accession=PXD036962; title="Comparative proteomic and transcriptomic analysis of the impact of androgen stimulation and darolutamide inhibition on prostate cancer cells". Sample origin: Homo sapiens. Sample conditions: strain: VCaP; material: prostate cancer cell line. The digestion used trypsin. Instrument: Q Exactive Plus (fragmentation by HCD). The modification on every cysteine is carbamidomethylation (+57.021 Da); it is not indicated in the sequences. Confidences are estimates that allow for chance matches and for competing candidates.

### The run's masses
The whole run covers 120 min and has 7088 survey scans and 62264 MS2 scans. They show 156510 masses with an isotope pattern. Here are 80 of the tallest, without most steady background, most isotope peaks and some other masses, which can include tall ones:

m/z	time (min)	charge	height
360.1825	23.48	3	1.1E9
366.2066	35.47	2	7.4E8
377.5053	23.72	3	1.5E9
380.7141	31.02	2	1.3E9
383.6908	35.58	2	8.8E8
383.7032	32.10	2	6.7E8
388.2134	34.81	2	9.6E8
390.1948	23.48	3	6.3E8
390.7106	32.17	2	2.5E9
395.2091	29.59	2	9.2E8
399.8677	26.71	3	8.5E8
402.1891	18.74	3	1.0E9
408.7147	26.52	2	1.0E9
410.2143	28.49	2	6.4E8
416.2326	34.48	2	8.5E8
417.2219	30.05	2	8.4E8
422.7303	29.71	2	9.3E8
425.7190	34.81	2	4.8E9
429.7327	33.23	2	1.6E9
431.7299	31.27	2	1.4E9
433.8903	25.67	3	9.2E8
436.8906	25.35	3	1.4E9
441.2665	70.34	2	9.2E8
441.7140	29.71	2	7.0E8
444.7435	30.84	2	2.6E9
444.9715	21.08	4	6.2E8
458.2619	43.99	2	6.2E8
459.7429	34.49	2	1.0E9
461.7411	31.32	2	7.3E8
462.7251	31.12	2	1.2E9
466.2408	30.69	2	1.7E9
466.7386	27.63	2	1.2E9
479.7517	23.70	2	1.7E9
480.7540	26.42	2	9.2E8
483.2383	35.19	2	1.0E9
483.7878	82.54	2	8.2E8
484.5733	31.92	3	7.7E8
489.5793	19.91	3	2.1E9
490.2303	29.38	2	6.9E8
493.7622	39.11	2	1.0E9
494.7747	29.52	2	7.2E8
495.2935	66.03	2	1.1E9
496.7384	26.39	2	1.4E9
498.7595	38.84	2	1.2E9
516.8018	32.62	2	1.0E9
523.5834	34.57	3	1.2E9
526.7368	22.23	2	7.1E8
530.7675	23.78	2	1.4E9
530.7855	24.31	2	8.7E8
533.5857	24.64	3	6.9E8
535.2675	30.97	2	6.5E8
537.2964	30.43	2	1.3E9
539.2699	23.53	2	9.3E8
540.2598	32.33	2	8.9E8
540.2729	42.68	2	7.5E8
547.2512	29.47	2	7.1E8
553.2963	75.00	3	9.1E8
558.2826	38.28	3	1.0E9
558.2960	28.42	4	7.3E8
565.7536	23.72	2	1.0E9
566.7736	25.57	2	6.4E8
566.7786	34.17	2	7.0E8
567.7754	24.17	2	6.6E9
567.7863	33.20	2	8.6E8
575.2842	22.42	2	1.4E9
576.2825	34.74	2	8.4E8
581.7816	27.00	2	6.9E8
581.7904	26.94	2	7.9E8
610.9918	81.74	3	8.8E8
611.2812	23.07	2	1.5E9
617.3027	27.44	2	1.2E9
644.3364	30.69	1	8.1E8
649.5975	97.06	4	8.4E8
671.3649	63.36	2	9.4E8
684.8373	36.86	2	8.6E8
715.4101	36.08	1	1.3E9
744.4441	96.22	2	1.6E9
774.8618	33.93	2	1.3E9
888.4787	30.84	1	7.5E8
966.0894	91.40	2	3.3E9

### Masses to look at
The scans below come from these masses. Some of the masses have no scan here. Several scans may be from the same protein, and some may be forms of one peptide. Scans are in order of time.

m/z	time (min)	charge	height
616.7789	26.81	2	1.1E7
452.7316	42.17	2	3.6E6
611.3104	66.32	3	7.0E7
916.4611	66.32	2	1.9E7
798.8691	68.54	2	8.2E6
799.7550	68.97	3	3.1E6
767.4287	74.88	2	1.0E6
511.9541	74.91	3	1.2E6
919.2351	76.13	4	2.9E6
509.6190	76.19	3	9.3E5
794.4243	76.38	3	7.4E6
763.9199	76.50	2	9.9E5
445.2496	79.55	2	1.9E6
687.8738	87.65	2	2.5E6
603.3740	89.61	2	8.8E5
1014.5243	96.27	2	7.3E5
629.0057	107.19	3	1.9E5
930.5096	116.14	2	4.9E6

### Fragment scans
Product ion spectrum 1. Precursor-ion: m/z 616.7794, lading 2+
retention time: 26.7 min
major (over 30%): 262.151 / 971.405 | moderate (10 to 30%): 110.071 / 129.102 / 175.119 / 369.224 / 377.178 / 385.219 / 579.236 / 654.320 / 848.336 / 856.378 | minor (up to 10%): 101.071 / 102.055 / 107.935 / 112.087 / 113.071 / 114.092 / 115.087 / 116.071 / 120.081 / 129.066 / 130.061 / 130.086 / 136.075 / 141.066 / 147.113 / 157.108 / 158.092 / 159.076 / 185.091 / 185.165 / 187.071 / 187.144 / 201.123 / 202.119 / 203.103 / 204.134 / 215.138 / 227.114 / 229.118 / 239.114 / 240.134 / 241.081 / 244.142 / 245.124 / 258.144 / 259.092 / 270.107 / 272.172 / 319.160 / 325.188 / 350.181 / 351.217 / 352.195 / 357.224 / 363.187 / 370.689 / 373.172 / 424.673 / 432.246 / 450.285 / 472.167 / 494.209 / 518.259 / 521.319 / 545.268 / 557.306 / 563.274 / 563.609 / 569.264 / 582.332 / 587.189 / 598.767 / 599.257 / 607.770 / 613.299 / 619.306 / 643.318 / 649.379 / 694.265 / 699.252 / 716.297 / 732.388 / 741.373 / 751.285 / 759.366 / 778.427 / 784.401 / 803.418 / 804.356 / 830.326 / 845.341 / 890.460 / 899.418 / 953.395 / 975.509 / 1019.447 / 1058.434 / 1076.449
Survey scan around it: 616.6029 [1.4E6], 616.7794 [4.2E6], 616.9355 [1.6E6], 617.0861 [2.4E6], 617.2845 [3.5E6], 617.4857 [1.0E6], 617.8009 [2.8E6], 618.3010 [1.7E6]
What each peak is: imm(R-NH3) 112.09, a1 114.09, y1-H2O 157.11, y1-NH3 158.09, y1 175.12, a2 201.12, b2 229.12, y2-H2O 244.14, y2-NH3 245.12, y2 262.15, internal PGD 270.11, a3 357.22, y3 377.18, b3 385.22, y8++ 424.67, internal PGDSD 472.17, y9-NH3++ 494.21, y5 579.24, parent-H2O++ 607.77, b6 654.32, y6 694.27, y7 751.29, y8-H2O 830.33, y8 848.34, b8 856.38, b9-H2O 953.40, b9 971.41, b10 1058.43
Proposed peptide: (fo)-ISRPGDSDDSR
Chance of being right: 0.80
Competing matches: IS(fo)RPGDSDDSR [0.05]
The doubt is over which residue is modified.
Source protein: Heterogeneous nuclear ribonucleoprotein L (HNRNPL, P14866)

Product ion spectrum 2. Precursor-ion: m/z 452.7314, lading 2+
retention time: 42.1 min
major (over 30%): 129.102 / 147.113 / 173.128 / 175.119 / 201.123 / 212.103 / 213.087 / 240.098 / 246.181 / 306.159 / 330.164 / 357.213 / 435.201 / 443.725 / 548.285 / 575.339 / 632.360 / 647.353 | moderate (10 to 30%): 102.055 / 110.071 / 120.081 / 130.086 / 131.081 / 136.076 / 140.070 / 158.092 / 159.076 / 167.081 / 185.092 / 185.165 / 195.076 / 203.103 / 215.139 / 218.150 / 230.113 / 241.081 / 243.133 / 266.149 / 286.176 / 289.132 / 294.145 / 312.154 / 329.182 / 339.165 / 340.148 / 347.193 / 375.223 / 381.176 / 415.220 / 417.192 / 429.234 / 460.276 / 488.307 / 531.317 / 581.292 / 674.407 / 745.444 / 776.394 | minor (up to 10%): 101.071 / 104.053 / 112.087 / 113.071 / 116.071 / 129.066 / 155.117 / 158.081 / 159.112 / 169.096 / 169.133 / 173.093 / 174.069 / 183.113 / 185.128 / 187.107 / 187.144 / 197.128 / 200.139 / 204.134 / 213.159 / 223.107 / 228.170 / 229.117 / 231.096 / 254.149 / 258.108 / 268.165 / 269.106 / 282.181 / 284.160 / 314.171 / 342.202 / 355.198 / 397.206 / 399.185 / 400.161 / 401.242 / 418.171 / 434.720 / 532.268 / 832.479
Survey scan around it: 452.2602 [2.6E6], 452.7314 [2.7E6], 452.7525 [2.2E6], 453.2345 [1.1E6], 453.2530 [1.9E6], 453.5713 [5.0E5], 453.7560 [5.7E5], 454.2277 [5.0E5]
What each peak is: a1 101.07, imm(E) 102.06, imm(M) 104.05, imm(R-NH3) 112.09, y1-NH3 158.09, y1 175.12, a2 230.11, b2-H2O 240.10, b2-NH3 241.08, b2 258.11, y2-NH3 289.13, y2 306.16, a3 329.18, b3-H2O 339.17, b3-NH3 340.15, internal EVL 342.20, y3-H2O 417.19, y3-NH3 418.17, y3 435.20, parent-H2O++ 443.73, y4 548.29, b5-H2O 581.29, y5 647.35, y6 776.39
Proposed peptide: QEVLEMR
Chance of being right: 0.99
Competing matches: nothing close
Source protein: Transforming acidic coiled-coil-containing protein 1 (TACC1, O75410) (or a close relative)
Probably mixed in: ETVSIEVK, charge 2, m/z 452.75; its peaks: y1 147.11, b2 231.10, y2 246.18, b3 330.16, y3 375.22, y4 488.31, y5 575.34, y6 674.41

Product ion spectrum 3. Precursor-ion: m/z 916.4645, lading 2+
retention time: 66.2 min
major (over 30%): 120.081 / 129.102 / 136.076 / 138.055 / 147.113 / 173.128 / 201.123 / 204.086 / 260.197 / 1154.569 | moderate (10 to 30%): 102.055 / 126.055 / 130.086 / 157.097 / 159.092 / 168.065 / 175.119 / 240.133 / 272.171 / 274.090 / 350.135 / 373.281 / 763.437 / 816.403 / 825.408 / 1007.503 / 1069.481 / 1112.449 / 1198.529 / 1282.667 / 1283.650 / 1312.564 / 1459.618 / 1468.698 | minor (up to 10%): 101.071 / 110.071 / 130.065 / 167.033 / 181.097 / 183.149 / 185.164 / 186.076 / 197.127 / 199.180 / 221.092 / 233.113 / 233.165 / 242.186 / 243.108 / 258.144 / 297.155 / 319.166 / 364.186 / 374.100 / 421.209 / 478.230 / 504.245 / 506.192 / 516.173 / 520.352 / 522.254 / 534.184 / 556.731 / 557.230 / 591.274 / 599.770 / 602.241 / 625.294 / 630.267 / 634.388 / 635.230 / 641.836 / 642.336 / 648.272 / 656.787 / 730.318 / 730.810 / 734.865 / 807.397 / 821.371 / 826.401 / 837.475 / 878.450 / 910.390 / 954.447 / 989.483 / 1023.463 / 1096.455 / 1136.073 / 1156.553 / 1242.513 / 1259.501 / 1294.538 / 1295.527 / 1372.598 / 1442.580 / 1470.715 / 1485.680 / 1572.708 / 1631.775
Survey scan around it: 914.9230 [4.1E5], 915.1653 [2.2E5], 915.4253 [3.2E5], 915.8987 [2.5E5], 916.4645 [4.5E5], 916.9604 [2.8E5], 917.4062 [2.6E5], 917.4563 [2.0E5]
What each peak is: imm(E) 102.06, imm(F) 120.08, y1-H2O 129.10, y1-NH3 130.09, imm(Y) 136.08, y1 147.11, a2 173.13, b2 201.12, internal YG 221.09, internal EK-H2O 240.13, y2-H2O 242.19, internal EK 258.14, y2 260.20, internal YGE 350.14, b3 364.19, y3 373.28, b4 421.21, internal YGEK 478.23, internal ENFI 504.25, y4 520.35, b10++ 599.77, y5 634.39, y10++ 641.84, y10++ iso1 642.34, b11-NH3++ 648.27, b11++ 656.79, b12++ 730.32, y12++ 734.87, y6 763.44, b7-H2O 807.40, y13++ 816.40, b7 825.41, y7 878.45, b8 954.45, y8-H2O 989.48, y8 1007.50, b9 1069.48, y9 1154.57, b10 1198.53, y10 1282.67, b11-H2O 1294.54, b11-NH3 1295.53, b11 1312.56, b12 1459.62, b13 1572.71, y13 1631.78
Proposed peptide: SIYGEKFEDENFILK
Chance of being right: 0.99
Competing matches: nothing close
Source protein: Peptidyl-prolyl cis-trans isomerase A (PPIA, P62937)

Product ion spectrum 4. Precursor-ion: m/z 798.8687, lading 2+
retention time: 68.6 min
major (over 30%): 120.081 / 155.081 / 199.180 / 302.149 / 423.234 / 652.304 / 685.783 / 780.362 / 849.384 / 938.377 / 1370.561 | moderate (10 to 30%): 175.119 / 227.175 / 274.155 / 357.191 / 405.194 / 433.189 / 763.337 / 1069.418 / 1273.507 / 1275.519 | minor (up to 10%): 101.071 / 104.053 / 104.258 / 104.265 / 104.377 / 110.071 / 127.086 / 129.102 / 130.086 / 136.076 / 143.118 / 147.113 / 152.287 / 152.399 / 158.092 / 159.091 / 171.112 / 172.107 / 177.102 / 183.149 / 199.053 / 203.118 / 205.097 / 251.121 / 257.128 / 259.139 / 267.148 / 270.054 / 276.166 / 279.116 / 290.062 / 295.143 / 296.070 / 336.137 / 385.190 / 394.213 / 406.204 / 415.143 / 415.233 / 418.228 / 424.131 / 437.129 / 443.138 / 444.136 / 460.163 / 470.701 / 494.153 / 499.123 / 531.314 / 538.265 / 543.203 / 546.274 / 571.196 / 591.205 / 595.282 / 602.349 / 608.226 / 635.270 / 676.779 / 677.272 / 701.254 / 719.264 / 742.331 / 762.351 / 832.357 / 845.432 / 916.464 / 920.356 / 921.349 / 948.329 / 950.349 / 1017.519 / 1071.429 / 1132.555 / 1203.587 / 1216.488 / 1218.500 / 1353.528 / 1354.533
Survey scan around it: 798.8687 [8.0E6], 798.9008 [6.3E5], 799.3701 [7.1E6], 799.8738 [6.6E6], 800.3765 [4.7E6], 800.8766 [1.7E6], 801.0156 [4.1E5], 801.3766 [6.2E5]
What each peak is: -
Proposed peptide: no reliable match

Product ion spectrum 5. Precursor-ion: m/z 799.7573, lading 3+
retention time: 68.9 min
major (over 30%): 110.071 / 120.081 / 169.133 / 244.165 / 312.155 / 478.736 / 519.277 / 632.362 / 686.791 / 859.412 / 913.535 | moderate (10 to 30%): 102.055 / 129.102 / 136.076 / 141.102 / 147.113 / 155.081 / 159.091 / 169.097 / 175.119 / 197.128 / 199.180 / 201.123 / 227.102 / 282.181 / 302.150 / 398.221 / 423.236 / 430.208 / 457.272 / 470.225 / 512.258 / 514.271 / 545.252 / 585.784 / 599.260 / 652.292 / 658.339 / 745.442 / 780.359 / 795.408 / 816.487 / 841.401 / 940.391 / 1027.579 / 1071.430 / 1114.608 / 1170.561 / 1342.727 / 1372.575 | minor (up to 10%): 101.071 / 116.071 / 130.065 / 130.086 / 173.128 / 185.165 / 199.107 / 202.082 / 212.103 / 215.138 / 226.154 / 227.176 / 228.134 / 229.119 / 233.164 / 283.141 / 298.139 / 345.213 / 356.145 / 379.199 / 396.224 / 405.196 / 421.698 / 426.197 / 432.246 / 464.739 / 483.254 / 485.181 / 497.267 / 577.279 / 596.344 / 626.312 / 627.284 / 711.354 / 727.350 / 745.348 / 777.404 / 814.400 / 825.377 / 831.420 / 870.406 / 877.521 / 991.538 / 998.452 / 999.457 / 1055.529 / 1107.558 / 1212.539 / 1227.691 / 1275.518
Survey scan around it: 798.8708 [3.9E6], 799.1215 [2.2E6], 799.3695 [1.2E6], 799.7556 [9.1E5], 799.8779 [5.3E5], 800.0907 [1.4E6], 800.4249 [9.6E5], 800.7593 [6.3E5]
What each peak is: imm(H) 110.07, imm(F) 120.08, y1-H2O 129.10, y1-NH3 130.09, internal PA-CO 141.10, y1 147.11, internal PA 169.10, internal PV-CO 169.13, internal LS-CO 173.13, internal PV 197.13, internal TP 199.11, internal II-CO 199.18, internal LS 201.12, internal SN 202.08, internal NP 212.10, y2-H2O 226.15, internal II 227.18, internal DL 229.12, a2 233.16, y2 244.17, internal PAI 282.18, internal NPA 283.14, internal PVD 312.16, y3 345.21, internal NPAI 396.22, b3 398.22, b7-NH3++ 421.70, internal NPVD 426.20, b7++ 430.21, y4 432.25, y9++ 457.27, b8-NH3++ 470.23, b8++ 478.74, y5 519.28, b4 545.25, b10++ 585.78, internal PVDLSN 626.31, y6 632.36, b5 658.34, y7 745.44, y8 816.49, a7 831.42, b7-H2O 841.40, b7 859.41, y9 913.54, b9-CH4SO 991.54, y10 1027.58, b9 1055.53, y11 1114.61, b10 1170.56, y12 1227.69, y13 1342.73
Proposed peptide: FLHM(ox)LSNPVDLSNPAIISSTPK
Chance of being right: 0.99
Competing matches: nothing close
Source protein: Ral GTPase-activating protein subunit beta (RALGAPB, Q86X10)

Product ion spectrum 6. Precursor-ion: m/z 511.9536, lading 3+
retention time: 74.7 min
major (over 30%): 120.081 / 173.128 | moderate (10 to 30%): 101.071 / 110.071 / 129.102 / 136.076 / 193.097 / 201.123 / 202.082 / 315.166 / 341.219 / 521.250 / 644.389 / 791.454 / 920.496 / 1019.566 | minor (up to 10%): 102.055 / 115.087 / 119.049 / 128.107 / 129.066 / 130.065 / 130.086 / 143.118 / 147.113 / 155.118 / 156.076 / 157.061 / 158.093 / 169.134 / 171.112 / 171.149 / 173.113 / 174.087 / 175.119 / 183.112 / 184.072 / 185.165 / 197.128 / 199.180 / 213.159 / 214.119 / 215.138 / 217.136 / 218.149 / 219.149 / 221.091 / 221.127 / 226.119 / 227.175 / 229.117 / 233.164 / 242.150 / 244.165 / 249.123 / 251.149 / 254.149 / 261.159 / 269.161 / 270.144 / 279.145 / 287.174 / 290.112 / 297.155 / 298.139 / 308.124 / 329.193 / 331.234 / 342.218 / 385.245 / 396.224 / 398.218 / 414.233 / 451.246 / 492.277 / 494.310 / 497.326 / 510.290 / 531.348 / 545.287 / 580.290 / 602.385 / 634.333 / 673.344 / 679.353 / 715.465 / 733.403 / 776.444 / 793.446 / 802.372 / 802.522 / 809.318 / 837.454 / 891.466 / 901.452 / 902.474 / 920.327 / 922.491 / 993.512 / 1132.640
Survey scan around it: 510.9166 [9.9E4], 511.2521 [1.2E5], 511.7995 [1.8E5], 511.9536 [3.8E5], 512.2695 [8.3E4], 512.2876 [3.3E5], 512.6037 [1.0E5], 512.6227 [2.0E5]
What each peak is: imm(E) 102.06, imm(F) 120.08, y1-H2O 129.10, y1-NH3 130.09, y1 147.11, y3++ 171.11, a2 173.13, internal NS-CO 174.09, b2-H2O 183.11, internal NS-H2O 184.07, internal IV-CO 185.17, b2 201.12, internal NS 202.08, internal IV 213.16, internal VN 214.12, internal VE 229.12, y2 244.17, a3 287.17, b3-H2O 297.16, b3-NH3 298.14, b3 315.17, y3 341.22, internal VNSI 414.23, internal FFR 451.25, y8++ 510.29, internal EFFR 580.29, y5 644.39, y6 791.45, y7 920.50, y8 1019.57, y9 1132.64
Proposed peptide: TVNSIVEFFRPPK
Chance of being right: 0.99
Competing matches: nothing close
Source protein: Intermembrane lipid transfer protein VPS13A (VPS13A, Q96RL7)

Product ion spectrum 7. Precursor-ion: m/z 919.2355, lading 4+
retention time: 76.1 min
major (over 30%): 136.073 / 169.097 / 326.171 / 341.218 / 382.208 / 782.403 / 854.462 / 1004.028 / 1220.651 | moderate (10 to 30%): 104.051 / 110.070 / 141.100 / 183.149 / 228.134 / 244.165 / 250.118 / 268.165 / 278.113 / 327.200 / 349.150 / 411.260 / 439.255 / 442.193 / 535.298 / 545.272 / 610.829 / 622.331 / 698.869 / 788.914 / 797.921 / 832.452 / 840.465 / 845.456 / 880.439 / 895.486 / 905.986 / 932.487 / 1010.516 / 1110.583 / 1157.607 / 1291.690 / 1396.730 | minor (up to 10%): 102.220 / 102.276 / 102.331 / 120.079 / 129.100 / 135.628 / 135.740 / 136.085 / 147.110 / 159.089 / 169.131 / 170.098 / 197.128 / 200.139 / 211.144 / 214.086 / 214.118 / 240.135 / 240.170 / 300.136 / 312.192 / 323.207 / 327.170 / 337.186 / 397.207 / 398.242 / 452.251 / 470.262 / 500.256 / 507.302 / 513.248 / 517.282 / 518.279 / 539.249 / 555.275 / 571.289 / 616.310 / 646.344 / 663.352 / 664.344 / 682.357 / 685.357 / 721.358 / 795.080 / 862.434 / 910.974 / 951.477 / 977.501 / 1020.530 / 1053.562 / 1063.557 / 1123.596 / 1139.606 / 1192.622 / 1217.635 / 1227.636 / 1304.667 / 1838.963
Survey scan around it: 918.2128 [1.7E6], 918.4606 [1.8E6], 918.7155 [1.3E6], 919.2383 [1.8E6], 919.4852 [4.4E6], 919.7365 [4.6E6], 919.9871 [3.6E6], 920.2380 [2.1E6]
What each peak is: imm(M) 104.05, imm(H) 110.07, imm(Y) 136.07, y1 147.11, internal PA 169.10, internal PL-CO 183.15, a2 200.14, internal PL 211.14, internal VN 214.12, b2 228.13, internal PAA 240.14, y2 244.17, internal NY-CO 250.12, internal PAV 268.17, internal NY 278.11, internal MPA 300.14, internal PLT 312.19, y3-H2O 323.21, internal PLD 326.17, b3 327.20, internal PAAP 337.19, y3 341.22, internal NYA 349.15, internal PAVN 382.21, internal APLD 397.21, b4 398.24, internal PLDL 439.26, internal PGSAE 442.19, y4-H2O 452.25, y4 470.26, a5 507.30, b5 535.30, internal PGSAEP 539.25, internal PAVNY 545.27, y12++ 610.83, internal PAVNYA 616.31, b6 622.33, y13++ 646.34, b13++ 663.35, y7 685.36, b14++ 698.87, y8 782.40, b16-H2O++ 788.91, b23+++ 795.08, b16++ 797.92, b17-H2O++ 845.46, b17++ 854.46, y9 895.49, b18-H2O++ 910.97, b20++ 1004.03, y10 1010.52, b21++ 1053.56, b22++ 1110.58, y11 1123.60, b11 1157.61, y12 1220.65, b24++ 1227.64, y13 1291.69, b14 1396.73, b18 1838.96
Proposed peptide: NLVAHSPLTSHPAAPTLMPAVNYAPLDLPGSAEPPK
Chance of being right: 0.99
Competing matches: nothing close
Source protein: Homeobox protein Hox-B13 (HOXB13, Q92826)

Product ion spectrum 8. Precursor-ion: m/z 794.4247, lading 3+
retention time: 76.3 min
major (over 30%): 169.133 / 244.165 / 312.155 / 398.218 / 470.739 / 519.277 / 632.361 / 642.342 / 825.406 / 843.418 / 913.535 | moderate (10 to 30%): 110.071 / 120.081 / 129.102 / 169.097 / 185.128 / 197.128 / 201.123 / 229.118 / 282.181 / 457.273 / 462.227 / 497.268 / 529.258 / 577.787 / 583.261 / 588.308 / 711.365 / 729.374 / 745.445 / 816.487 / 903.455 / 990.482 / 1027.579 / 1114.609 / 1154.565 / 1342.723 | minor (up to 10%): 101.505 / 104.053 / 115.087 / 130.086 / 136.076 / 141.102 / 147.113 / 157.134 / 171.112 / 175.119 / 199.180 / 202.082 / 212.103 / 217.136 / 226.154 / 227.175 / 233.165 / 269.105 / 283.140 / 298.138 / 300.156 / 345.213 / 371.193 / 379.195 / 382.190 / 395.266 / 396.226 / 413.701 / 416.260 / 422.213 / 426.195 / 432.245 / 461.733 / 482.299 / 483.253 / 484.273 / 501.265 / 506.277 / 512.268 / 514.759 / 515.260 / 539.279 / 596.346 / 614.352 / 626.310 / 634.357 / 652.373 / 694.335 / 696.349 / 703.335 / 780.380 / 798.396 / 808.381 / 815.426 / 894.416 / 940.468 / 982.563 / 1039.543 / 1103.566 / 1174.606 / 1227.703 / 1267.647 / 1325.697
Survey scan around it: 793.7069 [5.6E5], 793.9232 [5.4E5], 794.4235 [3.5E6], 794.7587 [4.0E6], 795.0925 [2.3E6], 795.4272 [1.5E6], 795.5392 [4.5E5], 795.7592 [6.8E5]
Relative to scan 5, this peptide measures about 16.00 Da lighter. Shared peaks include that scan's y7, y8, y9, y9++, y10, y11, y12 and y13. Shifted by that mass, divided by the ion's charge: that scan's b4 to 529.26, b5 to 642.34, b7 to 843.42, b7++ to 422.21, b8++ to 470.74.
What each peak is: imm(M) 104.05, imm(H) 110.07, imm(F) 120.08, y1-H2O 129.10, y1-NH3 130.09, internal PA-CO 141.10, y1 147.11, internal AI-CO 157.13, internal PA 169.10, internal PV-CO 169.13, internal AI 185.13, internal PV 197.13, internal II-CO 199.18, internal LS 201.12, internal SN 202.08, internal NP 212.10, y2-H2O 226.15, internal II 227.18, internal DL 229.12, a2 233.17, y2 244.17, internal HM 269.11, internal PAI 282.18, internal NPA 283.14, internal PVD 312.16, y3 345.21, internal LHM 382.19, internal PAII 395.27, internal NPAI 396.23, b3 398.22, b7-NH3++ 413.70, b7++ 422.21, internal NPVD 426.20, y4 432.25, y9++ 457.27, b8-H2O++ 461.73, b8-NH3++ 462.23, b8++ 470.74, internal PAIIS 482.30, y5-H2O 501.27, internal PVDLS 512.27, y5 519.28, b4 529.26, b10++ 577.79, y12++ 614.35, internal PVDLSN 626.31, y6 632.36, b5 642.34, b6-H2O 711.37, b6 729.37, y7 745.45, a7 815.43, y8 816.49, b7-H2O 825.41, b7 843.42, y9 913.54, b8 940.47, y10 1027.58, b9 1039.54, y11 1114.61, b10 1154.57, y12 1227.70, b11 1267.65, y13-NH3 1325.70, y13 1342.72
Proposed peptide: FLHMLSNPVDLSNPAIISSTPK
Chance of being right: 0.99
Competing matches: nothing close
Source protein: Ral GTPase-activating protein subunit beta (RALGAPB, Q86X10)

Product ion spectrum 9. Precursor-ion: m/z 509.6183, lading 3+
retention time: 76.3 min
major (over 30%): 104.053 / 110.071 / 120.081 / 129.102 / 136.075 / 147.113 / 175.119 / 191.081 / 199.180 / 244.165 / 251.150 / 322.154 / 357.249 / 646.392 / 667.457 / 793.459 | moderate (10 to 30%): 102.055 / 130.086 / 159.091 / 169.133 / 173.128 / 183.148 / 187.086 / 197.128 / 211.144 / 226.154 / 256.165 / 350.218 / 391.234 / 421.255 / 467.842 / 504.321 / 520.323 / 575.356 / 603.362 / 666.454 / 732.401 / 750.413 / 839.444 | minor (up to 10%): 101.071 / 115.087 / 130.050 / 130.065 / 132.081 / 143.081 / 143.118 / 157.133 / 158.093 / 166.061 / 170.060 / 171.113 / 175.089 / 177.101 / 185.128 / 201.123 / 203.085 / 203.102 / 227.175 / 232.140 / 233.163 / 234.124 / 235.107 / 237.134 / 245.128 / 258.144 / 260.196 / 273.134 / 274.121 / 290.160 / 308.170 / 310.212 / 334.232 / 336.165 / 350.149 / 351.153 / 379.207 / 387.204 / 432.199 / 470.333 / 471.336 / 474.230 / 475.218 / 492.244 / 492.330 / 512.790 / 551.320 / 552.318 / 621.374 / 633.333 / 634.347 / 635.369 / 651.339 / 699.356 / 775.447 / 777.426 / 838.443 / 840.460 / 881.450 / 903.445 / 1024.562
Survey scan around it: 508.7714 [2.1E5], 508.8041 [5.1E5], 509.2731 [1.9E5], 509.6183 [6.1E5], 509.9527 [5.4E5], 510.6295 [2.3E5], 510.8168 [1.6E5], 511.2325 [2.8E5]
What each peak is: imm(E) 102.06, imm(M) 104.05, imm(H) 110.07, internal AA-CO 115.09, imm(F) 120.08, y1-H2O 129.10, y1-NH3 130.09, internal AA 143.08, internal VA-CO 143.12, y1 147.11, internal AL-CO 157.13, internal VA 171.11, internal VT-CO 173.13, internal MA-CO 175.09, internal AL 185.13, internal VT 201.12, internal MA 203.09, y2-H2O 226.15, internal HV 237.13, y2 244.17, internal FP 245.13, b2 251.15, internal AAL 256.17, internal MAA 274.12, internal HVA 308.17, b3 350.22, internal MAAL 387.20, y3 391.23, b4 421.26, a5 492.33, y4 504.32, b5 520.32, y5 575.36, b6-H2O 603.36, b6 621.37, b12-H2O++ 633.33, y6 646.39, b7-H2O 732.40, b7 750.41, y7 777.43, b8 881.45
Proposed peptide: IHVAVTEMAALFPK
Chance of being right: 0.99
Competing matches: nothing close
Source protein: ARF GTPase-activating protein GIT2 (GIT2, Q14161)

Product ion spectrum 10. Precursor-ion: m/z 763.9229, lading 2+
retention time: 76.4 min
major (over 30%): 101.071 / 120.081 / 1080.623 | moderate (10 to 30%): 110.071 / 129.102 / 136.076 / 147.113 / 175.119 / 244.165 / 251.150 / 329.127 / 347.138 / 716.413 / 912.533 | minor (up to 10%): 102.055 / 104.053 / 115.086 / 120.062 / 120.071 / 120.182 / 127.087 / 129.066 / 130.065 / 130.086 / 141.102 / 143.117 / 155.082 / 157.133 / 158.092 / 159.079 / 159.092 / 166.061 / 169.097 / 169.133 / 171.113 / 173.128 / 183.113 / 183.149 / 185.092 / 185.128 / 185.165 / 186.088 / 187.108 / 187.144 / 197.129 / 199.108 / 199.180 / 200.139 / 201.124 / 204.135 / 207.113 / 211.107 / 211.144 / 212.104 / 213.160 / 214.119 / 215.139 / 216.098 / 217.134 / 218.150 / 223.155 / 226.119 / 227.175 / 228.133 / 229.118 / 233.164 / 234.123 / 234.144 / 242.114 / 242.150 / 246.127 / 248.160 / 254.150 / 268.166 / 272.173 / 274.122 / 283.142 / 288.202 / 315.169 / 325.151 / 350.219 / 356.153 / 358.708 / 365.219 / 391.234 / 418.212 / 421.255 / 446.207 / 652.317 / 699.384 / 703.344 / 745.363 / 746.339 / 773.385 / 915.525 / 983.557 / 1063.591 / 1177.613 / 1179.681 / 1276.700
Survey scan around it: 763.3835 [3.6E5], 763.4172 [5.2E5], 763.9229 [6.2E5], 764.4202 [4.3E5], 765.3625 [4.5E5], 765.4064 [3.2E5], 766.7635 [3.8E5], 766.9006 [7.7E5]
What each peak is: imm(Q) 101.07, imm(M) 104.05, y1-NH3 158.09, y1 175.12, internal VPA 268.17, y2 288.20, internal SQV 315.17, b3-H2O 329.13, b3 347.14, internal VPAP 365.22, a4 418.21, b4 446.21, y6-NH3 699.38, y6 716.41, y8 912.53, y10-NH3 1063.59, y10 1080.62, y11 1179.68
Proposed peptide: MSQVPAPVPLMSLR isolated at M+1
Chance of being right: 0.85
Competing matches: nothing close
Source protein: Serine/arginine repetitive matrix protein 2 (SRRM2, Q9UQ35)

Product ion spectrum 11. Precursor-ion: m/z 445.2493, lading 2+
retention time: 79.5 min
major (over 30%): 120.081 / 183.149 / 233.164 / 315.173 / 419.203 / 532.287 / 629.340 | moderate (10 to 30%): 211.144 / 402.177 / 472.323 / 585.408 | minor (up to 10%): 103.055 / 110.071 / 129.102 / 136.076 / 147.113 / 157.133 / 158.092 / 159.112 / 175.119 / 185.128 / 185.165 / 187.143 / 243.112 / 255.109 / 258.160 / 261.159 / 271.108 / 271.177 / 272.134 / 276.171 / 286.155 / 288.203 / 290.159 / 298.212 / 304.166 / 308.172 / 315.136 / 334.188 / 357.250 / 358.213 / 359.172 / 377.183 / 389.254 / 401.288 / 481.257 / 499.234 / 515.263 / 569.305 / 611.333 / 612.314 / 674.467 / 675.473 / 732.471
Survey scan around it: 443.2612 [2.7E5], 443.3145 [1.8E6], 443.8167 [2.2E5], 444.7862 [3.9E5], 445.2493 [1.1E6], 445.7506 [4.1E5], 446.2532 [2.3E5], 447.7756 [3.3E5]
What each peak is: imm(F) 120.08, y1-H2O 129.10, y1 147.11, a2 233.16, b2 261.16, b5++ 315.17, b5-H2O 611.33, b5-NH3 612.31, b5 629.34
Proposed peptide: FLDPRNK
Chance of being right: 0.50
Competing matches: FLPDRNK [0.10]
The peaks leave doubt about the order of one residue pair.
Source protein: F-actin-capping protein subunit alpha-1 (CAPZA1, P52907), if the peptide is right

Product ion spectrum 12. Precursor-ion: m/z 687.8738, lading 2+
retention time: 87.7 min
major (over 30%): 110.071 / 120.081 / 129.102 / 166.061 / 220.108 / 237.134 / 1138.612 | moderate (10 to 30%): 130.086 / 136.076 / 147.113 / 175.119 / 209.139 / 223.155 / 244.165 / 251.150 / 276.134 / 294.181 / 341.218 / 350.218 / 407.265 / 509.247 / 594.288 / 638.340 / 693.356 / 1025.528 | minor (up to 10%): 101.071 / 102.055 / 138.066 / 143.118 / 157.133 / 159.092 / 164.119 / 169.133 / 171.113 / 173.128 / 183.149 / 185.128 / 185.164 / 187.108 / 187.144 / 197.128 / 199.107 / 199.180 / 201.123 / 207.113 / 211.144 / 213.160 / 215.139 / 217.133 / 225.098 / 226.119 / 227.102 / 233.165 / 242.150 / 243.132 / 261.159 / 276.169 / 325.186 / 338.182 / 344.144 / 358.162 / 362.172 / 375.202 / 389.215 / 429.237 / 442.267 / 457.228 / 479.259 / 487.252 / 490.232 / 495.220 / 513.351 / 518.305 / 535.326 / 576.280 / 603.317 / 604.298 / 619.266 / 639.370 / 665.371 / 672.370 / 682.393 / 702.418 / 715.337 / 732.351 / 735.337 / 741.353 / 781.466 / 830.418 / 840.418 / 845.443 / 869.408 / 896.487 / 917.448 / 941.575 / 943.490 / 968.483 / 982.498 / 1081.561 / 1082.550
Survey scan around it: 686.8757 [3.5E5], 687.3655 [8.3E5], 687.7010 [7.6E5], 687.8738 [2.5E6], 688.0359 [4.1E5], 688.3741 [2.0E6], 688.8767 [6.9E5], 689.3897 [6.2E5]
What each peak is: imm(Q) 101.07, imm(E) 102.06, imm(H) 110.07, imm(F) 120.08, y1-H2O 129.10, y1-NH3 130.09, y1 147.11, a2 209.14, internal LE-CO 215.14, internal HL-CO 223.16, internal LF-CO 233.17, b2 237.13, internal QL 242.15, internal LE 243.13, internal HL 251.15, internal LF 261.16, internal FQ 276.13, y2-H2O 276.17, y2 294.18, internal EDV 344.14, b3 350.22, internal LED 358.16, internal DVF 362.17, internal VFQ 375.20, internal FQL 389.22, y3 407.27, internal LEDV 457.23, b4 479.26, internal DVFQ 490.23, internal HLED 495.22, y4 535.33, b5-H2O 576.28, b5 594.29, y10++ 638.34, y5-NH3 665.37, y5 682.39, b6 693.36, y6 781.47, b7 840.42, y7 896.49, b8 968.48, y8 1025.53, b9 1081.56, y9 1138.61
Proposed peptide: VHLEDVFQLFK
Chance of being right: 0.99
Competing matches: nothing close
Source protein: HEAT repeat-containing protein 1 (HEATR1, Q9H583)

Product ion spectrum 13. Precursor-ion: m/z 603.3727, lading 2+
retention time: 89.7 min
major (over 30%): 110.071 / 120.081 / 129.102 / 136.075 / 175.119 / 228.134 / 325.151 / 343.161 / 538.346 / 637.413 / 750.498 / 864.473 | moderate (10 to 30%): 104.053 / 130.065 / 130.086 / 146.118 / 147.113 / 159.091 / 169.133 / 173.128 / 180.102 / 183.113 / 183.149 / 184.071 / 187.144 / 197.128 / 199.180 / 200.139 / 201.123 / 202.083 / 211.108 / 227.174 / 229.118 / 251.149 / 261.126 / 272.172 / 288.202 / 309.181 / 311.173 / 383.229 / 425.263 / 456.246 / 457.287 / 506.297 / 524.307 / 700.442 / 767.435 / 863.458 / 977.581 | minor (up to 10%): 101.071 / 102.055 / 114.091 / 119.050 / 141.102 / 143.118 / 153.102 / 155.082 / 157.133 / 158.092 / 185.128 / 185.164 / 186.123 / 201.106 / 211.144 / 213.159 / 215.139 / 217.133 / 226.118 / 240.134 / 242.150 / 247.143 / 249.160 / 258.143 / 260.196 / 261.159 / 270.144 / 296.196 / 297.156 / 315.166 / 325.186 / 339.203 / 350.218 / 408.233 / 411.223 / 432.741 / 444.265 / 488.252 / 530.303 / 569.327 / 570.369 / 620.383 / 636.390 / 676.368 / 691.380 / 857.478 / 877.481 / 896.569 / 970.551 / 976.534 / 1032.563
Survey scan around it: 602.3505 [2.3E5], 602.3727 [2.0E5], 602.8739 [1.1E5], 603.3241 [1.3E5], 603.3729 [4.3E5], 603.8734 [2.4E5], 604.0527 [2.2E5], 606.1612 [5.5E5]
What each peak is: imm(H) 110.07, a1 114.09, y1-NH3 158.09, y1 175.12, a2 201.12, b2-H2O 211.11, b2 229.12, y2 288.20, a3 315.17, b3-H2O 325.15, b3 343.16, internal VLH 350.22, y3-NH3 408.23, y3 425.26, b4 456.25, y4 538.35, b5 569.33, y5-NH3 620.38, y5 637.41, y6 750.50
Proposed peptide: (fo)-ISNLIVLHLR
Chance of being right: 0.90
Competing matches: nothing close
Source protein: DNA replication licensing factor MCM6 (MCM6, Q14566)

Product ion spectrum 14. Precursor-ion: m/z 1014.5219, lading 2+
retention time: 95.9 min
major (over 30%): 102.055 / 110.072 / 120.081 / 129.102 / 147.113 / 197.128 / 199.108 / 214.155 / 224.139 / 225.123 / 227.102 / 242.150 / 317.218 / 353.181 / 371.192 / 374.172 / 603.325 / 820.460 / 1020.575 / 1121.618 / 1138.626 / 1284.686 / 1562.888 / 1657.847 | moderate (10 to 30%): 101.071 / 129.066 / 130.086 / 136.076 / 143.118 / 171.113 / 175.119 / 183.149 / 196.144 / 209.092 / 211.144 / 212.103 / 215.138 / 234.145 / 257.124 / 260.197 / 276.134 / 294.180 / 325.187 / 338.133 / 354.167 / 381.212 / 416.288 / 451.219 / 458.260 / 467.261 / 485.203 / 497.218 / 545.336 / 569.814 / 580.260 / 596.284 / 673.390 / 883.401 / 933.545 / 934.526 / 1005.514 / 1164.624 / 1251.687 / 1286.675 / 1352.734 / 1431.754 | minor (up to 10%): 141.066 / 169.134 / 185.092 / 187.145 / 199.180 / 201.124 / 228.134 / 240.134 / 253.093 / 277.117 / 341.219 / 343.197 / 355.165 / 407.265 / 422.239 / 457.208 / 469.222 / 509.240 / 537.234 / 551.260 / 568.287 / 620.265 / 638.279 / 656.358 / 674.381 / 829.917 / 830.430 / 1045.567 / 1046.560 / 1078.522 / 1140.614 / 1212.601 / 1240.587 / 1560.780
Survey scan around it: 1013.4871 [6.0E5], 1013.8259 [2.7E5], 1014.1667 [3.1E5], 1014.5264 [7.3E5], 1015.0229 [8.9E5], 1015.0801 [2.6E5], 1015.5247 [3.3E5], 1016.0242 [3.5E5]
What each peak is: a1 101.07, imm(E) 102.06, imm(F) 120.08, y1-H2O 129.10, y1-NH3 130.09, imm(Y) 136.08, internal GL-CO 143.12, y1 147.11, internal GL 171.11, internal EP-CO 199.11, internal SL 201.12, internal EP-H2O 209.09, a2 214.16, b2-H2O 224.14, b2-NH3 225.12, internal EP 227.10, b2 242.15, y2 260.20, internal FQ 276.13, internal EF 277.12, y3 317.22, a3 343.20, b3-H2O 353.18, b3-NH3 354.17, b3 371.19, internal PEF 374.17, y4 416.29, b4-NH3 451.22, internal PEFY 537.23, y5 545.34, b5-NH3 580.26, internal PEFYT 638.28, y6-NH3 656.36, y6 673.39, y7 820.46, y8 933.55, parent-H2O++ 1005.51, y9 1020.58, y10 1121.62, y11 1284.69, y12 1431.75, y13 1560.78, y14 1657.85
Proposed peptide: QLEPEFYTSLFQEVGLK
Chance of being right: 0.99
Competing matches: nothing close
Source protein: Ral GTPase-activating protein subunit beta (RALGAPB, Q86X10)

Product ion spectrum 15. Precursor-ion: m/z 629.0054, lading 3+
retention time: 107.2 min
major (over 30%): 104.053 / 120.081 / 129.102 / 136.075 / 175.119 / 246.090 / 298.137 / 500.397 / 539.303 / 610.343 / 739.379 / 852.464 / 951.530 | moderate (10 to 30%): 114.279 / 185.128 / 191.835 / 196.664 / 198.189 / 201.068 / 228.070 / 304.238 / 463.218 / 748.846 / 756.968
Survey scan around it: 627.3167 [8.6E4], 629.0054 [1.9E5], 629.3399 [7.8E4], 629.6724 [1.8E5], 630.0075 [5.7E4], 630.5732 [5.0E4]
What each peak is: imm(M) 104.05, imm(F) 120.08, y1 175.12, b2 246.09, internal DSIF 463.22, y5 539.30, y6 610.34, y7 739.38, y8 852.46, y9 951.53
Proposed peptide: MNIDSIFIVLEAGIGHR
Chance of being right: 0.90
Competing matches: nothing close
Source protein: Intermembrane lipid transfer protein VPS13A (VPS13A, Q96RL7)

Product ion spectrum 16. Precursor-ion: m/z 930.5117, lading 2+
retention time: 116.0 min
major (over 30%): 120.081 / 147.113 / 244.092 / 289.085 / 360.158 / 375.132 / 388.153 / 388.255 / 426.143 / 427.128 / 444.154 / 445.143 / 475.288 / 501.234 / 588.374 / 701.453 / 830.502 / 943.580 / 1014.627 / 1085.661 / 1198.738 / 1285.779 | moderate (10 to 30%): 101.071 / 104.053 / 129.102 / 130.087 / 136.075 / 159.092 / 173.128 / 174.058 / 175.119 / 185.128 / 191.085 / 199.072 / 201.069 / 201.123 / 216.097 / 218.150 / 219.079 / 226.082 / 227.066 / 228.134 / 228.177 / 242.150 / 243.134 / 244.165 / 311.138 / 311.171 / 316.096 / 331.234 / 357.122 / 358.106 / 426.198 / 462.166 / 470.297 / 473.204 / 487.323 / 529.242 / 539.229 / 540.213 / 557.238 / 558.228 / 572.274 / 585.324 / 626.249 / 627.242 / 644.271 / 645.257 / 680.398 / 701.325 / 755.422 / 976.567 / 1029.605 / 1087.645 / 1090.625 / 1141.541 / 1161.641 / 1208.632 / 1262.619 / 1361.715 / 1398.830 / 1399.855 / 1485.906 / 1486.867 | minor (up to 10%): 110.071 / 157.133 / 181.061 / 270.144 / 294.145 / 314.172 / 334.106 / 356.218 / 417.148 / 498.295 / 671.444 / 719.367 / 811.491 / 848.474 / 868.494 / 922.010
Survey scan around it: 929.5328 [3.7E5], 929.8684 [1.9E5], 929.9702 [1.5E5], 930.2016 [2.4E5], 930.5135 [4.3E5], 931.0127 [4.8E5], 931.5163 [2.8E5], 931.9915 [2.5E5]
What each peak is: a1 101.07, imm(M) 104.05, y1-H2O 129.10, y1-NH3 130.09, y1 147.11, internal LA-CO 157.13, internal LA 185.13, internal MS-CO 191.09, internal MS-H2O 201.07, y2-NH3 201.12, a2 216.10, y2 218.15, internal MS 219.08, b2-H2O 226.08, b2-NH3 227.07, internal GLA 242.15, internal LE 243.13, b2 244.09, internal ALE 314.17, internal DMS-H2O 316.10, y3 331.23, internal DMS 334.11, internal LEL 356.22, b3-H2O 357.12, b3-NH3 358.11, b3 375.13, y4 388.26, b4-H2O 444.15, b4-NH3 445.14, b4 462.17, y5 475.29, b5-H2O 557.24, b5-NH3 558.23, y6 588.37, b6-H2O 644.27, b6-NH3 645.26, y7 701.45, y8 830.50, parent-NH3++ 922.01, y9 943.58, y10 1014.63, y11 1085.66, b11-H2O 1141.54, y12 1198.74, y13 1285.78, y14 1398.83, y15 1485.91
Proposed peptide: QDMSISLAALELLSGLAK
Chance of being right: 0.99
Competing matches: nothing close
Source protein: Ral GTPase-activating protein subunit beta (RALGAPB, Q86X10)

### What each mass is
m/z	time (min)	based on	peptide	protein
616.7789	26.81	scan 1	(fo)-ISRPGDSDDSR (site uncertain)	HNRNPL
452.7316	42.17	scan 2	QEVLEMR	TACC1 (or a close relative)
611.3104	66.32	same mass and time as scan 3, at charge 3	SIYGEKFEDENFILK	PPIA
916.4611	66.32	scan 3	SIYGEKFEDENFILK	PPIA
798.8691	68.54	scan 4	unassigned	-
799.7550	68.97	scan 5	FLHM(ox)LSNPVDLSNPAIISSTPK	RALGAPB
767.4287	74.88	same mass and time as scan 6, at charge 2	TVNSIVEFFRPPK	VPS13A
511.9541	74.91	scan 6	TVNSIVEFFRPPK	VPS13A
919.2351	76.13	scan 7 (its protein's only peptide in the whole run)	NLVAHSPLTSHPAAPTLMPAVNYAPLDLPGSAEPPK	HOXB13 (rests on one peptide)
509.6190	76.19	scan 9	IHVAVTEMAALFPK	GIT2
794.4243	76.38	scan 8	FLHMLSNPVDLSNPAIISSTPK	RALGAPB
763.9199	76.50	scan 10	MSQVPAPVPLMSLR isolated at M+1	SRRM2
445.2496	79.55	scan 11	FLDPRNK (uncertain)	CAPZA1, if the peptide is right
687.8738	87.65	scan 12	VHLEDVFQLFK	HEATR1
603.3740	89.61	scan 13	(fo)-ISNLIVLHLR	MCM6
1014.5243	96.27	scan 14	QLEPEFYTSLFQEVGLK	RALGAPB
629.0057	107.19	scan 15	MNIDSIFIVLEAGIGHR	VPS13A
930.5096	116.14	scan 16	QDMSISLAALELLSGLAK	RALGAPB

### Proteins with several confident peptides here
- Scans 5, 8, 14 and 16: 3 peptides of Ral GTPase-activating protein subunit beta (RALGAPB, Q86X10). These scans cover residues 286-307, 776-793 and 1474-1490 of its 1494 residues.
- Scans 6 and 15: 2 peptides of Intermembrane lipid transfer protein VPS13A (VPS13A, Q96RL7). These scans cover residues 597-609 and 1724-1740 of its 3174 residues.